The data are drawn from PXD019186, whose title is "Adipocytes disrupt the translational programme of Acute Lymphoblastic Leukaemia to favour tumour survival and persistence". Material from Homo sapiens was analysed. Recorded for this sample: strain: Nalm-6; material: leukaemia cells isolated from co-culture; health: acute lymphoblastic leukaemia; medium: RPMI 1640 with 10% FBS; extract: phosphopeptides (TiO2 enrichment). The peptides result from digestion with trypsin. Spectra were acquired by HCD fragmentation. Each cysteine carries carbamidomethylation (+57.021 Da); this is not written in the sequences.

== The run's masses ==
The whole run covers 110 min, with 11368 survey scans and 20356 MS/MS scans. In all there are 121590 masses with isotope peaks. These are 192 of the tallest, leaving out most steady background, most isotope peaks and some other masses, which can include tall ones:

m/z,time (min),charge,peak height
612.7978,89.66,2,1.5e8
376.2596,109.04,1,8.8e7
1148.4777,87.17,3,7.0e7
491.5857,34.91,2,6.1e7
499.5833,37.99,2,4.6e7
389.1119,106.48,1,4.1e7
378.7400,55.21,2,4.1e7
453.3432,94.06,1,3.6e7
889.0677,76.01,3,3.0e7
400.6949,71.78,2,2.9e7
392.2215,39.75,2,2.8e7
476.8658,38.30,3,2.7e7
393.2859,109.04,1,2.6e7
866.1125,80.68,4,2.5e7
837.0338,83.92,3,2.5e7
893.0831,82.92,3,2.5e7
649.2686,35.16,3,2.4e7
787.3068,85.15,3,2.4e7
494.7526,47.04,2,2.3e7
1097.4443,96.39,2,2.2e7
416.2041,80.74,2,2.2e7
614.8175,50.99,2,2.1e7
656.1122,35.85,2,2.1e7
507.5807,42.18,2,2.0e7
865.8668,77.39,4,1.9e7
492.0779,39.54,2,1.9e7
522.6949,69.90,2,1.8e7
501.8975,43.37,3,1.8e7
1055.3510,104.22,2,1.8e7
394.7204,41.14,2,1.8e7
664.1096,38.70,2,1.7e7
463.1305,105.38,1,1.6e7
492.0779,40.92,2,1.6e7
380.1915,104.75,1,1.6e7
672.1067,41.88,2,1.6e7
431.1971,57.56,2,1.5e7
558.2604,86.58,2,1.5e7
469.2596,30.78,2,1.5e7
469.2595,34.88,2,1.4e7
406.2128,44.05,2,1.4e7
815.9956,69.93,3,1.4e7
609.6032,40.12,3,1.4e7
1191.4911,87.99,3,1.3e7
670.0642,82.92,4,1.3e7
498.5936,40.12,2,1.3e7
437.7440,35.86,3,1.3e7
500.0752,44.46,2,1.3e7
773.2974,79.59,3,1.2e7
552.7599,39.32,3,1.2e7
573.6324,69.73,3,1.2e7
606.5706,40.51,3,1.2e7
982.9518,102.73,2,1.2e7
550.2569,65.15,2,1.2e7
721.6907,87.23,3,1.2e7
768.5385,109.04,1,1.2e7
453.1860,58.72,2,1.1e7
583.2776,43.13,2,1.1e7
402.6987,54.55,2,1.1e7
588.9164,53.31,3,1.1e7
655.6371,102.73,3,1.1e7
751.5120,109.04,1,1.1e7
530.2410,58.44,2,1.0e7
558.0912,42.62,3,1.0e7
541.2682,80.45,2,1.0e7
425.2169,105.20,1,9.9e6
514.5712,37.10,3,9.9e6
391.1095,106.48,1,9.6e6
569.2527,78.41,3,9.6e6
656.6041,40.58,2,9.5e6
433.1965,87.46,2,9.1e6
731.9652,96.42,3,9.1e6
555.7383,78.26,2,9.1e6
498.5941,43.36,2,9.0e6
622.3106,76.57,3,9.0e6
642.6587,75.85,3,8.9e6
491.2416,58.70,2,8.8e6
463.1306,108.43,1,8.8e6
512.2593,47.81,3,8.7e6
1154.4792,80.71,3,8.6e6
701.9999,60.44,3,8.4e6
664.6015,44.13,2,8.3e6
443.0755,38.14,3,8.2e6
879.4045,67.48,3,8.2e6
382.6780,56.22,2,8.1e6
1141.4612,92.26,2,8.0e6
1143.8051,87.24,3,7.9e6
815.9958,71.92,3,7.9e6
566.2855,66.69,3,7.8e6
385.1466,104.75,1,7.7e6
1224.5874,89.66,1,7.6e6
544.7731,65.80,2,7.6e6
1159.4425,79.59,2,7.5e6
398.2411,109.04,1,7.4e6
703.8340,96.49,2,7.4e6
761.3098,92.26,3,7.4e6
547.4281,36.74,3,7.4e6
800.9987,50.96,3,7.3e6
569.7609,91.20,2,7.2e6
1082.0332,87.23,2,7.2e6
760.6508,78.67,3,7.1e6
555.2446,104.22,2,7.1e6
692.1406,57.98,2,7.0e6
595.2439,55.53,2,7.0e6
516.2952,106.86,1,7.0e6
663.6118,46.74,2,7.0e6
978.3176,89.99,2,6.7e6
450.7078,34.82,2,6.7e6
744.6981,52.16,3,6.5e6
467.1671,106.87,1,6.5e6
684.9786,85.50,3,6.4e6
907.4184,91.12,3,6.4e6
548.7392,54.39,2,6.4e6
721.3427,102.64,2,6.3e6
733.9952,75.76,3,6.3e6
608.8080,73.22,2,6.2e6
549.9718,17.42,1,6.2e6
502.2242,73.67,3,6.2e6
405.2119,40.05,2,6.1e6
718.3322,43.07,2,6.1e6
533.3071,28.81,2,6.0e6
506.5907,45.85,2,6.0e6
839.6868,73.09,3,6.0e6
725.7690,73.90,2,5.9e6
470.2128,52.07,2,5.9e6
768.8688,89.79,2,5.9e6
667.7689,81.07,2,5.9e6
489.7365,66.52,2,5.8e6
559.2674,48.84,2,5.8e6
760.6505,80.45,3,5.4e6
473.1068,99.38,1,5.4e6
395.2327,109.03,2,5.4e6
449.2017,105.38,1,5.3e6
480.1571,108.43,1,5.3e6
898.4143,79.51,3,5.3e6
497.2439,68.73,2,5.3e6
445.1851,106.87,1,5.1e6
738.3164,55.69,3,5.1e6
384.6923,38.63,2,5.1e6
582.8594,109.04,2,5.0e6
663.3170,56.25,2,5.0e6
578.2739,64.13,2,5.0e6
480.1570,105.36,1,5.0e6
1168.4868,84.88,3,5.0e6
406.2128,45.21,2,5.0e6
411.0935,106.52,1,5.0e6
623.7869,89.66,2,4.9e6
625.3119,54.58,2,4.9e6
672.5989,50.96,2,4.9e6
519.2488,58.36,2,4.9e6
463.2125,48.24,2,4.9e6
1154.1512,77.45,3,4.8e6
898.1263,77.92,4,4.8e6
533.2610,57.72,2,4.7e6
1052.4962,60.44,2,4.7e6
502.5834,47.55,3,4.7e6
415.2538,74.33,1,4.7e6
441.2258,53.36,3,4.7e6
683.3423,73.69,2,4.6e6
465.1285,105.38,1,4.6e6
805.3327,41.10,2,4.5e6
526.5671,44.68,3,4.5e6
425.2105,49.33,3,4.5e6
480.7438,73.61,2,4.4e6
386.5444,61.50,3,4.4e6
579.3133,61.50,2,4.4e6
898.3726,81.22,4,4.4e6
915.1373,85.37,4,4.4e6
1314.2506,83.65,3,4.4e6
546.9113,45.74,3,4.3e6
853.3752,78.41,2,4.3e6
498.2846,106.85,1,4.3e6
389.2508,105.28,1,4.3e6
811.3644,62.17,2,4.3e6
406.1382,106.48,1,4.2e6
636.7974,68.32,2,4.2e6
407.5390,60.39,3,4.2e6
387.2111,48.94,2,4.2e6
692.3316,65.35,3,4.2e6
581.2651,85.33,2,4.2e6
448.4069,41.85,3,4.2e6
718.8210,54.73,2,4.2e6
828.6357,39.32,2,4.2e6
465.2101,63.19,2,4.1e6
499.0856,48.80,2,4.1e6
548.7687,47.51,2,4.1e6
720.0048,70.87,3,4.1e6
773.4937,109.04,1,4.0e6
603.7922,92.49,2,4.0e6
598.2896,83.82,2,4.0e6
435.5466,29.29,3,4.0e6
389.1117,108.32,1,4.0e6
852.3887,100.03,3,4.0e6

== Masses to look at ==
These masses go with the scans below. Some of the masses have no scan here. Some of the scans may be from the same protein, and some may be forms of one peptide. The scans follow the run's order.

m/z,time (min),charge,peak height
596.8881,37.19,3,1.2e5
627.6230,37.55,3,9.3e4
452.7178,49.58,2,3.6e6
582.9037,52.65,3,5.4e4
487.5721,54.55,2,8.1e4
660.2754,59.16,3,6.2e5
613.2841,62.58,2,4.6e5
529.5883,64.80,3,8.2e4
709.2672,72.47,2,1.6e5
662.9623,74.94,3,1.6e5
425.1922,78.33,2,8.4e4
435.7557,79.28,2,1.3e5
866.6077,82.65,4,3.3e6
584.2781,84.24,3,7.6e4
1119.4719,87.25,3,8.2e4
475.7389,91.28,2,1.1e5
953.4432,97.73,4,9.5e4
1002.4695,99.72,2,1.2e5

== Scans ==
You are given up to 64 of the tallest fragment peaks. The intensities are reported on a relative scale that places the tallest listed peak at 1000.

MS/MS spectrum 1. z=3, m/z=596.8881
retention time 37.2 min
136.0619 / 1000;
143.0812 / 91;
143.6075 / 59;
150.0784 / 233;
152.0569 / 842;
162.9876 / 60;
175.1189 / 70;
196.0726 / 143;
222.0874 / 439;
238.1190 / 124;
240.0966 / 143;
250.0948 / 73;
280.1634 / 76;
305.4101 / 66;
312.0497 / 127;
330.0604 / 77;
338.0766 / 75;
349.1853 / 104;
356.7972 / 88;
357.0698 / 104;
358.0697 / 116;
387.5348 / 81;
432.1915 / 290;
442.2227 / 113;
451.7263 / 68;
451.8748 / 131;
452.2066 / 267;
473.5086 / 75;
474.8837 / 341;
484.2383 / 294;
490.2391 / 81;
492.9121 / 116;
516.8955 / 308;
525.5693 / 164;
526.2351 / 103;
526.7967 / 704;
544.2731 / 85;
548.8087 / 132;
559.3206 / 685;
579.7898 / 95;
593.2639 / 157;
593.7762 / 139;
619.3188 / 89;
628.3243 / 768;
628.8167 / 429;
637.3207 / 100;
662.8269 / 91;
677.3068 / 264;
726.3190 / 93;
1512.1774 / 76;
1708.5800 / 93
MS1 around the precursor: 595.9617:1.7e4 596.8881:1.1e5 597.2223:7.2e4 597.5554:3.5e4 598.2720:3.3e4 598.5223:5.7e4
Proposed sequence: S(+79.97)TS(+79.97)PAGQHHS(+79.97)PISSR (confidence 0.70) or ST(+79.97)S(+79.97)PAGQHHS(+79.97)PISSR (confidence 0.20) or S(+79.97)T(+79.97)SPAGQHHS(+79.97)PISSR (confidence 0.05)
From: Zinc finger CCCH domain-containing protein 13 (ZC3H13, Q5T200)
Fragment ions under the best match: 175.1189 y(1); 280.1634 y(5) 2+; 338.0766 b(3)-H3PO4; 349.1853 y(3); 432.1915 y(7) 2+; 451.8748 y(12) 3+; 544.2731 y(10)-H3PO4 2+; 559.3206 y(5); 579.7898 y(11)-H3PO4 2+; 593.2639 y(10) 2+; 628.3243 y(12)-H3PO4 2+; 677.3068 y(12) 2+; 726.3190 y(6)

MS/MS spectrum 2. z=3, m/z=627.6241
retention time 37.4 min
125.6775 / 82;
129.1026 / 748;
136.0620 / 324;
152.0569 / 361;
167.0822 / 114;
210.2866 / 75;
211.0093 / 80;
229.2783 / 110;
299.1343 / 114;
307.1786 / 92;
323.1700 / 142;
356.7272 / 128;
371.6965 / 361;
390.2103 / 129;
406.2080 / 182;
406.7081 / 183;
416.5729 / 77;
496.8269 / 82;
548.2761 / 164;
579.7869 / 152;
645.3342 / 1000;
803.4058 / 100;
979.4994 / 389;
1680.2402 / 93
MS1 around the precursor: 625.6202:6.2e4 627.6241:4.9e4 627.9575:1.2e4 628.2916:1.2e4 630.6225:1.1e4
Proposed sequence: STKPNSSTPAS(+79.97)PPGTASGR at M+1 (confidence 0.90)
From: B-cell linker protein (BLNK, Q8WV28)
Fragment ions: 299.1343 internal-PNS; 323.1700 y(7) 2+; 371.6965 y(8) 2+; 390.2103 y(4); 406.2080 y(9)-H3PO4 2+; 406.7081 y(9)-H3PO4 2+ isotope; 548.2761 y(6); 645.3342 y(7); 979.4994 y(11)-H3PO4

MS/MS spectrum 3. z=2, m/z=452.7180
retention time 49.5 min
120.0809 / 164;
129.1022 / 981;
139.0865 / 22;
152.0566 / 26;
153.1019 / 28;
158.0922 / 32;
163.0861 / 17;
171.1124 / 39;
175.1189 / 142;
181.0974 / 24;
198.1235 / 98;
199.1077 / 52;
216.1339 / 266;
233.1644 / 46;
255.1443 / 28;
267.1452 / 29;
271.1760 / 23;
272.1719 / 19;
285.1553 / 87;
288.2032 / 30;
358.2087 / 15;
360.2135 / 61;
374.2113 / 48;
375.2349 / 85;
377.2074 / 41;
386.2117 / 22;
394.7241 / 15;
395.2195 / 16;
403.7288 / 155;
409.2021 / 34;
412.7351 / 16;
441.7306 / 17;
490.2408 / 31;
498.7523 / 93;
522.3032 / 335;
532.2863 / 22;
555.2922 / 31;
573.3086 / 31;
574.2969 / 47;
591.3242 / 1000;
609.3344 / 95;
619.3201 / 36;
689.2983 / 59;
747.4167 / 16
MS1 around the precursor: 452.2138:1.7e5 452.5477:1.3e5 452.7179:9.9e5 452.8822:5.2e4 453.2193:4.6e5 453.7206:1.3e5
Proposed sequence: SKS(+79.97)FSLR (confidence 0.98)
From: LIM domain-containing protein 2 (LIMD2, Q9BT23)
Fragment ions: 120.0809 imm F; 158.0922 y(1)-NH3; 175.1189 y(1); 198.1235 b(2)-H2O; 199.1077 b(2)-NH3; 216.1339 b(2); 271.1760 y(2)-NH3; 285.1553 b(3)-H3PO4; 288.2032 y(2); 358.2087 y(3)-NH3; 360.2135 y(6)-H3PO4 2+; 375.2349 y(3); 403.7288 precursor-H3PO4 2+; 409.2021 y(6) 2+; 522.3032 y(4); 591.3242 y(5)-H3PO4; 689.2983 y(5)

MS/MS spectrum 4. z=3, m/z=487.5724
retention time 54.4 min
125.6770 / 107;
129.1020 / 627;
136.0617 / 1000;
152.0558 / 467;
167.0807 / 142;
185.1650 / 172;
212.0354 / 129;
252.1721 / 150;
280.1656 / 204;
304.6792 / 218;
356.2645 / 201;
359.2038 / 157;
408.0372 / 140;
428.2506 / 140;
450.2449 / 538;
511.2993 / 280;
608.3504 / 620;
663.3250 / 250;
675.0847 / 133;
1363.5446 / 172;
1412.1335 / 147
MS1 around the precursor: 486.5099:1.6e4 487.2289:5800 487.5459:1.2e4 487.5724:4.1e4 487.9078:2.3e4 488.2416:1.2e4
Proposed sequence: S(+79.97)PSPLPGHPPAPAR (confidence 0.80) or SPS(+79.97)PLPGHPPAPAR (confidence 0.10)
From: Microtubule-associated serine/threonine-protein kinase 3 (MAST3, O60307)
Fragment ions under the best match: 167.0807 b(2)-H3PO4; 304.6792 y(6) 2+; 450.2449 y(9) 2+; 511.2993 y(5); 608.3504 y(6)

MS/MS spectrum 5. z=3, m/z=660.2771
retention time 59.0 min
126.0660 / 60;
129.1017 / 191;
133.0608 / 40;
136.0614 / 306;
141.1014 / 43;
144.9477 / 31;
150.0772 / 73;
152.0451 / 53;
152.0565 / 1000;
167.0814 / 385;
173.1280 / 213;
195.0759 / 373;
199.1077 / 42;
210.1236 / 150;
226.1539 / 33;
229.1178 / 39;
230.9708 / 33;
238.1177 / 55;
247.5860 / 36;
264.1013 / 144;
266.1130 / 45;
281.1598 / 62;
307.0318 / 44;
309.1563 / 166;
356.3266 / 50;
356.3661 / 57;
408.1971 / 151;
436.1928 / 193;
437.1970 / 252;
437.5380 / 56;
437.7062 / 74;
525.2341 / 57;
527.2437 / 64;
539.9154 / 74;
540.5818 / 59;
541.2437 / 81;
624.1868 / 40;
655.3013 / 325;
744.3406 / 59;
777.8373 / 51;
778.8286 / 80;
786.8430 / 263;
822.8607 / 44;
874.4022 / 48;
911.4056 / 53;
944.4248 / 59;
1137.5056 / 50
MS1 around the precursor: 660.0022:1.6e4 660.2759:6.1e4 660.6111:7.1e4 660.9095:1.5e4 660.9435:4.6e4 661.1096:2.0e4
Proposed sequence: unknown

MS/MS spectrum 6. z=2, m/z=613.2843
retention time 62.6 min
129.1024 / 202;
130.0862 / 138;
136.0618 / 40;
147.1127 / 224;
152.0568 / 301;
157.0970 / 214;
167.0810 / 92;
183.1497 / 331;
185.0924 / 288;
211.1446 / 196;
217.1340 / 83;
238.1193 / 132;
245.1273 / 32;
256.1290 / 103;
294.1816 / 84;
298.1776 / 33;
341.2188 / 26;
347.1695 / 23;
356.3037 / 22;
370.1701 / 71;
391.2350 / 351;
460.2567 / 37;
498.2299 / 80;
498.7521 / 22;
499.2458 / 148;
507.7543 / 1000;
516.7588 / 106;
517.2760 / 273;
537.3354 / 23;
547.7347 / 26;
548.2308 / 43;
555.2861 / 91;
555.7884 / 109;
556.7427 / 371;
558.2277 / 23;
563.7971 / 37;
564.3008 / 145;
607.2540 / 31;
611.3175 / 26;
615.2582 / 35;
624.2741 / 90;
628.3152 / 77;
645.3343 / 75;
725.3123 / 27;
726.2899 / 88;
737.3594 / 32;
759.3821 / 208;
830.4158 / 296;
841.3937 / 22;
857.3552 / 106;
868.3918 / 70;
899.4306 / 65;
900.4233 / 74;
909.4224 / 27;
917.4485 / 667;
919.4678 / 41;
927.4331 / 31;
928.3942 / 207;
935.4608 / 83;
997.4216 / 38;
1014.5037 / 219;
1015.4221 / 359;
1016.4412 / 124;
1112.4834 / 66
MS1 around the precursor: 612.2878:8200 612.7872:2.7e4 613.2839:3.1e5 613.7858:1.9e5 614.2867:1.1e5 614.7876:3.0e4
Proposed sequence: LPSANQGS(+79.97)PFK (confidence 0.99)
From: N-acetyltransferase ESCO2 (ESCO2, Q56NI9)
Fragment ions: 129.1024 y(1)-H2O; 130.0862 y(1)-NH3; 147.1127 y(1); 157.0970 internal-PS-CO; 167.0810 internal-PS-H2O; 183.1497 a(2); 185.0924 internal-PS; 211.1446 b(2); 217.1340 internal-PF-CO; 238.1193 internal-PSA-H2O; 245.1273 internal-PF; 256.1290 internal-PSA; 294.1816 y(2); 298.1776 b(3); 370.1701 internal-PSAN; 391.2350 y(3); 460.2567 y(4)-H3PO4; 498.2299 internal-PSANQ; 507.7543 y(10)-H3PO4 2+; 517.2760 y(5)-H3PO4; 547.7347 y(10)-H2O 2+; 548.2308 y(10)-NH3 2+; 556.7427 y(10) 2+; 558.2277 y(4); 564.3008 precursor-H3PO4 2+; 611.3175 b(6); 615.2582 y(5); 645.3343 y(6)-H3PO4; 725.3123 y(6)-H2O; 726.2899 y(6)-NH3; 737.3594 b(8)-H3PO4; 759.3821 y(7)-H3PO4; 830.4158 y(8)-H3PO4; 857.3552 y(7); 917.4485 y(9)-H3PO4; 928.3942 y(8); 997.4216 y(9)-H2O; 1014.5037 y(10)-H3PO4; 1015.4221 y(9); 1112.4834 y(10)

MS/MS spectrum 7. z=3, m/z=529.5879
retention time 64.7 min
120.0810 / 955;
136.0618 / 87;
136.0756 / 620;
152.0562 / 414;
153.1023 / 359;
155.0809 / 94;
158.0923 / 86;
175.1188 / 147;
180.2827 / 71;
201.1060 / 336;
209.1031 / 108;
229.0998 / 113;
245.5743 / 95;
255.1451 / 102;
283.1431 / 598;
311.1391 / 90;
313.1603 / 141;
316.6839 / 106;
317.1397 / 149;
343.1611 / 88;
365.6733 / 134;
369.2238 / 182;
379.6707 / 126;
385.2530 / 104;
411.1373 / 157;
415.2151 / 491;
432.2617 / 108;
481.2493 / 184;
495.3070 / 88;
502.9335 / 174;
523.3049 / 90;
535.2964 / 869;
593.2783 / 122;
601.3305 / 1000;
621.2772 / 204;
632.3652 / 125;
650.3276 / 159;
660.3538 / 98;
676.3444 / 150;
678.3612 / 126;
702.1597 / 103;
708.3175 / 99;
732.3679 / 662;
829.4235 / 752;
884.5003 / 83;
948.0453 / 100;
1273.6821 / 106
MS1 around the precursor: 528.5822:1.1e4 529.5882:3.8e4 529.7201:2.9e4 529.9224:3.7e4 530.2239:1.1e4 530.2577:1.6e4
Proposed sequence: SRS(+79.97)PLHPMSEIPR (confidence 0.75) or S(+79.97)RSPLHPMSEIPR (confidence 0.25)
From: E3 ubiquitin-protein ligase RLIM (RLIM, Q9NVW2)
Fragment ions under the best match: 158.0923 y(1)-NH3; 175.1188 y(1); 255.1451 y(2)-NH3; 311.1391 b(5) 2+; 313.1603 b(3)-H3PO4; 379.6707 b(6) 2+; 385.2530 y(3); 411.1373 b(3); 415.2151 y(7) 2+; 523.3049 b(5)-H3PO4; 593.2783 a(5); 601.3305 y(5); 621.2772 b(5); 660.3538 b(6)-H3PO4; 732.3679 y(6); 829.4235 y(7)

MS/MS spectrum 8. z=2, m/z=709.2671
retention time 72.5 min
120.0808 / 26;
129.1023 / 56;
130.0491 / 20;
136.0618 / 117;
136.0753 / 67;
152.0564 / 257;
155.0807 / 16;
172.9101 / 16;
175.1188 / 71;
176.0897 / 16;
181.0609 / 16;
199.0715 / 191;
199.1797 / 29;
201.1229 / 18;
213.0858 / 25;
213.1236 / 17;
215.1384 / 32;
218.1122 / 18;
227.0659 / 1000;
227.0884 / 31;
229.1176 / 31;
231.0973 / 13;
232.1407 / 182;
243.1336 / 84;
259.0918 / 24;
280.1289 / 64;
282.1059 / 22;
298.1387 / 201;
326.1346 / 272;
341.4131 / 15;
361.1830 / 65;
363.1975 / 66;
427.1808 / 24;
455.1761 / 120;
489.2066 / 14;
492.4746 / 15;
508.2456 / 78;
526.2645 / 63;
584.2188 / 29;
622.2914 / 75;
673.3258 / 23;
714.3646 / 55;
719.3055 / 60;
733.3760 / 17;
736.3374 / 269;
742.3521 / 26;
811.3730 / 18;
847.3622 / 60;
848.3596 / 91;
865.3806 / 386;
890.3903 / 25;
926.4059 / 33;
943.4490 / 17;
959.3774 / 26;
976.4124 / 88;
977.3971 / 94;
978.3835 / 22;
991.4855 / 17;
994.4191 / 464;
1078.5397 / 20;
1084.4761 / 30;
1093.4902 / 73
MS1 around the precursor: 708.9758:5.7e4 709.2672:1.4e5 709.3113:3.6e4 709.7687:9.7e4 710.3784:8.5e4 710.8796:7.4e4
Proposed sequence: (+42.01)-S(+79.97)DVEENNFEGR (confidence 0.99)
From: Transformer-2 protein homolog alpha (TRA2A, Q13595)
Fragment ions: 120.0808 imm F; 175.1188 y(1); 201.1229 internal-VE-CO; 227.0659 b(2)-H3PO4; 229.1176 internal-VE; 231.0973 internal-EE-CO; 232.1407 y(2); 259.0918 internal-EE; 326.1346 b(3)-H3PO4; 361.1830 y(3); 455.1761 b(4)-H3PO4; 489.2066 y(8)-NH3 2+; 508.2456 y(4); 584.2188 b(5)-H3PO4; 622.2914 y(5); 719.3055 y(6)-NH3; 736.3374 y(6); 847.3622 y(7)-H2O; 848.3596 y(7)-NH3; 865.3806 y(7); 959.3774 b(8)-H3PO4; 976.4124 y(8)-H2O; 977.3971 y(8)-NH3; 994.4191 y(8); 1093.4902 y(9)

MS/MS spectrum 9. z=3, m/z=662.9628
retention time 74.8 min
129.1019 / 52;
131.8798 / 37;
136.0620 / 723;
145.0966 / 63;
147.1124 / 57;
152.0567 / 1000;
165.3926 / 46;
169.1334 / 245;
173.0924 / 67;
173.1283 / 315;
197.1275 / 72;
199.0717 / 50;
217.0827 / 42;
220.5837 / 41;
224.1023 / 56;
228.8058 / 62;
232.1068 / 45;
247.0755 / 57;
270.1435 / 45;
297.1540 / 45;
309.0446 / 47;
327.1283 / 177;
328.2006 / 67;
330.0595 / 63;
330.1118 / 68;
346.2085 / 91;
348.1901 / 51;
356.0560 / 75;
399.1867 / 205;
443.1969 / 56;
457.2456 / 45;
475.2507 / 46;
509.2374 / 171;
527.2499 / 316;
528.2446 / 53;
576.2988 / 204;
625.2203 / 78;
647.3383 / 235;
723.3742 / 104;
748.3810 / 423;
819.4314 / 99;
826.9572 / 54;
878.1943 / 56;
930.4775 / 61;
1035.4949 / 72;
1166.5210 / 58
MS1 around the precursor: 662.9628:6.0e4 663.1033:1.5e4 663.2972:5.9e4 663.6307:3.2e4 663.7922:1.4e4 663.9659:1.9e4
Proposed sequence: S(+79.97)LSEQPVMDTATATEQAK (confidence 0.60) or SLS(+79.97)EQPVMDTATATEQAK (confidence 0.40)
From: Negative elongation factor E (NELFE, P18615)
Fragment ions under the best match: 129.1019 y(1)-H2O; 147.1124 y(1); 270.1435 b(3)-H3PO4; 328.2006 y(3)-H2O; 346.2085 y(3); 399.1867 b(4)-H3PO4; 443.1969 internal-PVMD; 457.2456 y(4)-H2O; 475.2507 y(4); 509.2374 y(10)-H2O 2+; 527.2499 b(5)-H3PO4; 576.2988 y(5); 625.2203 b(5); 647.3383 y(6); 723.3742 b(7)-H3PO4; 748.3810 y(7); 819.4314 y(8); 1035.4949 y(10); 1166.5210 y(11)

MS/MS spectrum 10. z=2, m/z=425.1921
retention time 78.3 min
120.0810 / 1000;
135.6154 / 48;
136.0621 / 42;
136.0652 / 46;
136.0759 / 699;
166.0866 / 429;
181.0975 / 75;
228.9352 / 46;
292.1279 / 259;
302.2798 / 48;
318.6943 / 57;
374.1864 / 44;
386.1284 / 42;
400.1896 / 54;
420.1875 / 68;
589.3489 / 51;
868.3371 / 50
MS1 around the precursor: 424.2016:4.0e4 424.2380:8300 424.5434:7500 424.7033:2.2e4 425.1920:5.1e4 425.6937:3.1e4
Proposed sequence: SNTPMGDK (confidence 0.30)
From: E3 ubiquitin-protein ligase UBR4 (UBR4, Q5T4S7), if the peptide is right
Fragment ions: 400.1896 b(4)

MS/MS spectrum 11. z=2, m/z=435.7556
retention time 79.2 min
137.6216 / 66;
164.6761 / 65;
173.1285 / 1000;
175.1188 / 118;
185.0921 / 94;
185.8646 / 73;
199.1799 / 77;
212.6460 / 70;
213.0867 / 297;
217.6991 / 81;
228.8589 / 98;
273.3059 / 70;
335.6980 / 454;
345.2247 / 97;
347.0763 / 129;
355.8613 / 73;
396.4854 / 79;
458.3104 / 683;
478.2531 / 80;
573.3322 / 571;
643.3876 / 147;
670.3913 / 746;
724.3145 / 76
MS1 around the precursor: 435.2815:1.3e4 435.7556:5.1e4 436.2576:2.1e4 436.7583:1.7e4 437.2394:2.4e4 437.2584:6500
Proposed sequence: SLPDLGLR (confidence 0.99)
From: Pyruvate carboxylase, mitochondrial (PC, P11498)
Fragment ions: 173.1285 a(2); 175.1188 y(1); 185.0921 internal-PD-CO; 213.0867 internal-PD; 335.6980 y(6) 2+; 345.2247 y(3); 458.3104 y(4); 573.3322 y(5); 670.3913 y(6)

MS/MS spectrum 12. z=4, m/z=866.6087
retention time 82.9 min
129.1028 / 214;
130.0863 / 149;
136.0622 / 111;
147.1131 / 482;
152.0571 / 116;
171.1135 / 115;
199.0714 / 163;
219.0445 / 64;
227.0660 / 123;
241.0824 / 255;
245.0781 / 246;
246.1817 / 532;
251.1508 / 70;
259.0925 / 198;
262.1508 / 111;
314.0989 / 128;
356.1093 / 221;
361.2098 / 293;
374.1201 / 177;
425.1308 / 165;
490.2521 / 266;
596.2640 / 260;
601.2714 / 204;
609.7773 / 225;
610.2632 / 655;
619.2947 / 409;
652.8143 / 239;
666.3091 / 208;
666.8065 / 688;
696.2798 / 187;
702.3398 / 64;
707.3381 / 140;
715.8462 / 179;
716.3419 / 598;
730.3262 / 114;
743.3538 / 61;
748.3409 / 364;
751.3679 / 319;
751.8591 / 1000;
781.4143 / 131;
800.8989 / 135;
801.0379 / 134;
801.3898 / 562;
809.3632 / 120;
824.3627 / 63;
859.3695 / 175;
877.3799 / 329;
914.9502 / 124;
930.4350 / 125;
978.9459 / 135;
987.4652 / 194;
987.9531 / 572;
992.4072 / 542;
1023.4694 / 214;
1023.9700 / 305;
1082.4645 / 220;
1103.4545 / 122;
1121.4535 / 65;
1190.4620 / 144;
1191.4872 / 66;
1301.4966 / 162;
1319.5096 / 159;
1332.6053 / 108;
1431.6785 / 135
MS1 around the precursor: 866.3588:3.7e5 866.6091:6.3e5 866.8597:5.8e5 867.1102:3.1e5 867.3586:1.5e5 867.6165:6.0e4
Proposed sequence: none found

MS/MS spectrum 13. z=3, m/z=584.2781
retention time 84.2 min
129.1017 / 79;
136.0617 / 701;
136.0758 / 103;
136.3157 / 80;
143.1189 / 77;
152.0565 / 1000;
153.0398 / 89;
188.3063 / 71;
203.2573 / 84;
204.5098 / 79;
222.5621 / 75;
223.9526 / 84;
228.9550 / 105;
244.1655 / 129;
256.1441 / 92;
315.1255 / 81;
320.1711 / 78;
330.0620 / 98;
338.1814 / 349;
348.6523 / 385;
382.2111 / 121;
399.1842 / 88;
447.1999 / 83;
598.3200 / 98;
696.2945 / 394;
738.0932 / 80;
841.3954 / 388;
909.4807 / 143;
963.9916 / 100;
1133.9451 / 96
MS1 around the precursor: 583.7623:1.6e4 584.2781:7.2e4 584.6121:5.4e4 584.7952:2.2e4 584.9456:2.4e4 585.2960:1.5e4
Proposed sequence: SLHPWYGITPTSS(+79.97)PK (confidence 0.65) or SLHPWYGITPTS(+79.97)SPK (confidence 0.15) or SLHPWYGITPT(+79.97)SSPK (confidence 0.10)
From: MICAL-like protein 1 (MICALL1, Q8N3F8)
Fragment ions under the best match: 129.1017 y(1)-H2O; 136.0758 imm Y; 244.1655 y(2); 320.1711 b(3)-H2O; 338.1814 b(3); 348.6523 y(6) 2+; 447.1999 y(8)-NH3 2+; 598.3200 y(6)-H3PO4; 696.2945 y(6); 841.3954 b(7)

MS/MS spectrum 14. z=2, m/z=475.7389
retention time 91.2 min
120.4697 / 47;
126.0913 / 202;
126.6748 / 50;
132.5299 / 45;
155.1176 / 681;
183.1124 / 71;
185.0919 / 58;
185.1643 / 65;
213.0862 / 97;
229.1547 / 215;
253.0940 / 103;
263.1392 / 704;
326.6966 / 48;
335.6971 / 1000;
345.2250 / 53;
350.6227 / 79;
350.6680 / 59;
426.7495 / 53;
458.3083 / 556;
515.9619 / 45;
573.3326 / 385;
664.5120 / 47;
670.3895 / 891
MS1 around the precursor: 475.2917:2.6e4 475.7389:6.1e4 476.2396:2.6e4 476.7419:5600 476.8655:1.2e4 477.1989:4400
Relative to scan 11, this peptide measures about 79.97 Da heavier. Shared peaks include scan 11's y(3), y(4), y(5), y(6) and y(6) 2+.
Proposed sequence: S(+79.97)LPDLGLR (confidence 0.99)
From: Pyruvate carboxylase, mitochondrial (PC, P11498)
Fragment ions: 183.1124 b(2)-H3PO4; 185.0919 internal-PD-CO; 213.0862 internal-PD; 253.0940 a(2); 326.6966 y(6)-H2O 2+; 335.6971 y(6) 2+; 345.2250 y(3); 426.7495 precursor-H3PO4 2+; 458.3083 y(4); 573.3326 y(5); 670.3895 y(6)

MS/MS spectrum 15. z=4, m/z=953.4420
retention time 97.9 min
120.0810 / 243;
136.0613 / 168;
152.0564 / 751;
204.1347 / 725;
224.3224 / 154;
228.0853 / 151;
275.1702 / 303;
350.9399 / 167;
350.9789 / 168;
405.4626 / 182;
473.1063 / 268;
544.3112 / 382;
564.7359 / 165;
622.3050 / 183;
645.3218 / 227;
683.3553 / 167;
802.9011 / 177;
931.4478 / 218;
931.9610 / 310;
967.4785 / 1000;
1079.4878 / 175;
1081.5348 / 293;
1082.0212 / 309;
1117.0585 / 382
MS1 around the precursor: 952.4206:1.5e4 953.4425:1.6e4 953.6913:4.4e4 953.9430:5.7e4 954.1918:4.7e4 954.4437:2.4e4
Proposed sequence: KEGITGPPADSSKPIGPDDAIDALSSDFTCGS(+79.97)PTAAGK (confidence 0.45) or KEGITGPPADSSKPIGPDDAIDALSSDFT(+79.97)CGSPTAAGK (confidence 0.05)
From: Calpastatin (CAST, P20810), if the peptide is right
Fragment ions under the best match: 120.0810 imm F; 204.1347 y(2); 275.1702 y(3); 544.3112 y(6); 645.3218 b(20) 3+; 683.3553 b(14) 2+; 931.9610 b(19) 2+; 967.4785 b(20) 2+; 1081.5348 b(22) 2+; 1117.0585 b(23) 2+

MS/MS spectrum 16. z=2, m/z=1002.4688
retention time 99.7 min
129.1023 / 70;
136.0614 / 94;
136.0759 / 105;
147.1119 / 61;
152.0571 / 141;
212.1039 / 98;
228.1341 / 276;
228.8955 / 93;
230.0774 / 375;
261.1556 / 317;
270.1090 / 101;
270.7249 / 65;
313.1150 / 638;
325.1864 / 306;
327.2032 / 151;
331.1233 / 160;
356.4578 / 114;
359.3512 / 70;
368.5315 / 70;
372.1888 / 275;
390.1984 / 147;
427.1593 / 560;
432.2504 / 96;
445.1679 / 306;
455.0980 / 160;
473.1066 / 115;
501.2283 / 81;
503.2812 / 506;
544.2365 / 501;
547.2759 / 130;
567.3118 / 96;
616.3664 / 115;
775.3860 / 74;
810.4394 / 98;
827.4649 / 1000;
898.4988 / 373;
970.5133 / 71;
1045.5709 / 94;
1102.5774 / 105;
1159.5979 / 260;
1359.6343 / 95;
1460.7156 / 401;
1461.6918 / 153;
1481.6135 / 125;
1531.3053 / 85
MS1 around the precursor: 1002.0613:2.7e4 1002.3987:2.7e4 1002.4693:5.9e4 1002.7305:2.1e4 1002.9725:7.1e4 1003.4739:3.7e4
Proposed sequence: not identified

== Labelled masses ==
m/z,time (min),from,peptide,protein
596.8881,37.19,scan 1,S(+79.97)TS(+79.97)PAGQHHS(+79.97)PISSR (site uncertain),ZC3H13
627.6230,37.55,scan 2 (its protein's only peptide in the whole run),STKPNSSTPAS(+79.97)PPGTASGR at M+1,BLNK (rests on one peptide)
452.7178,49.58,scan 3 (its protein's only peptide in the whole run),SKS(+79.97)FSLR,LIMD2 (rests on one peptide)
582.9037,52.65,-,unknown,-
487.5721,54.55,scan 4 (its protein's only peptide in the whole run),S(+79.97)PSPLPGHPPAPAR (site uncertain),MAST3 (rests on one peptide)
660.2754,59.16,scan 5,unknown,-
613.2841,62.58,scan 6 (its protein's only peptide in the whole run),LPSANQGS(+79.97)PFK,ESCO2 (rests on one peptide)
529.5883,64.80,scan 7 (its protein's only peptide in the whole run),SRS(+79.97)PLHPMSEIPR (site uncertain),RLIM (rests on one peptide)
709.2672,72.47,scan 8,(+42.01)-S(+79.97)DVEENNFEGR,TRA2A
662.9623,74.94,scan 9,S(+79.97)LSEQPVMDTATATEQAK (site uncertain),NELFE
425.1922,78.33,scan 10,SNTPMGDK (only a guess),"UBR4, if the peptide is right"
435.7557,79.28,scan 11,SLPDLGLR,PC
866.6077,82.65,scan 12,unknown,-
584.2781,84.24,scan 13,SLHPWYGITPTSS(+79.97)PK (site uncertain),MICALL1
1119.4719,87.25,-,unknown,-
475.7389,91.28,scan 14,S(+79.97)LPDLGLR,PC
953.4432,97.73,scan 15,KEGITGPPADSSKPIGPDDAIDALSSDFTCGS(+79.97)PTAAGK (only a guess),"CAST, if the peptide is right"
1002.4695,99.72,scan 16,unknown,-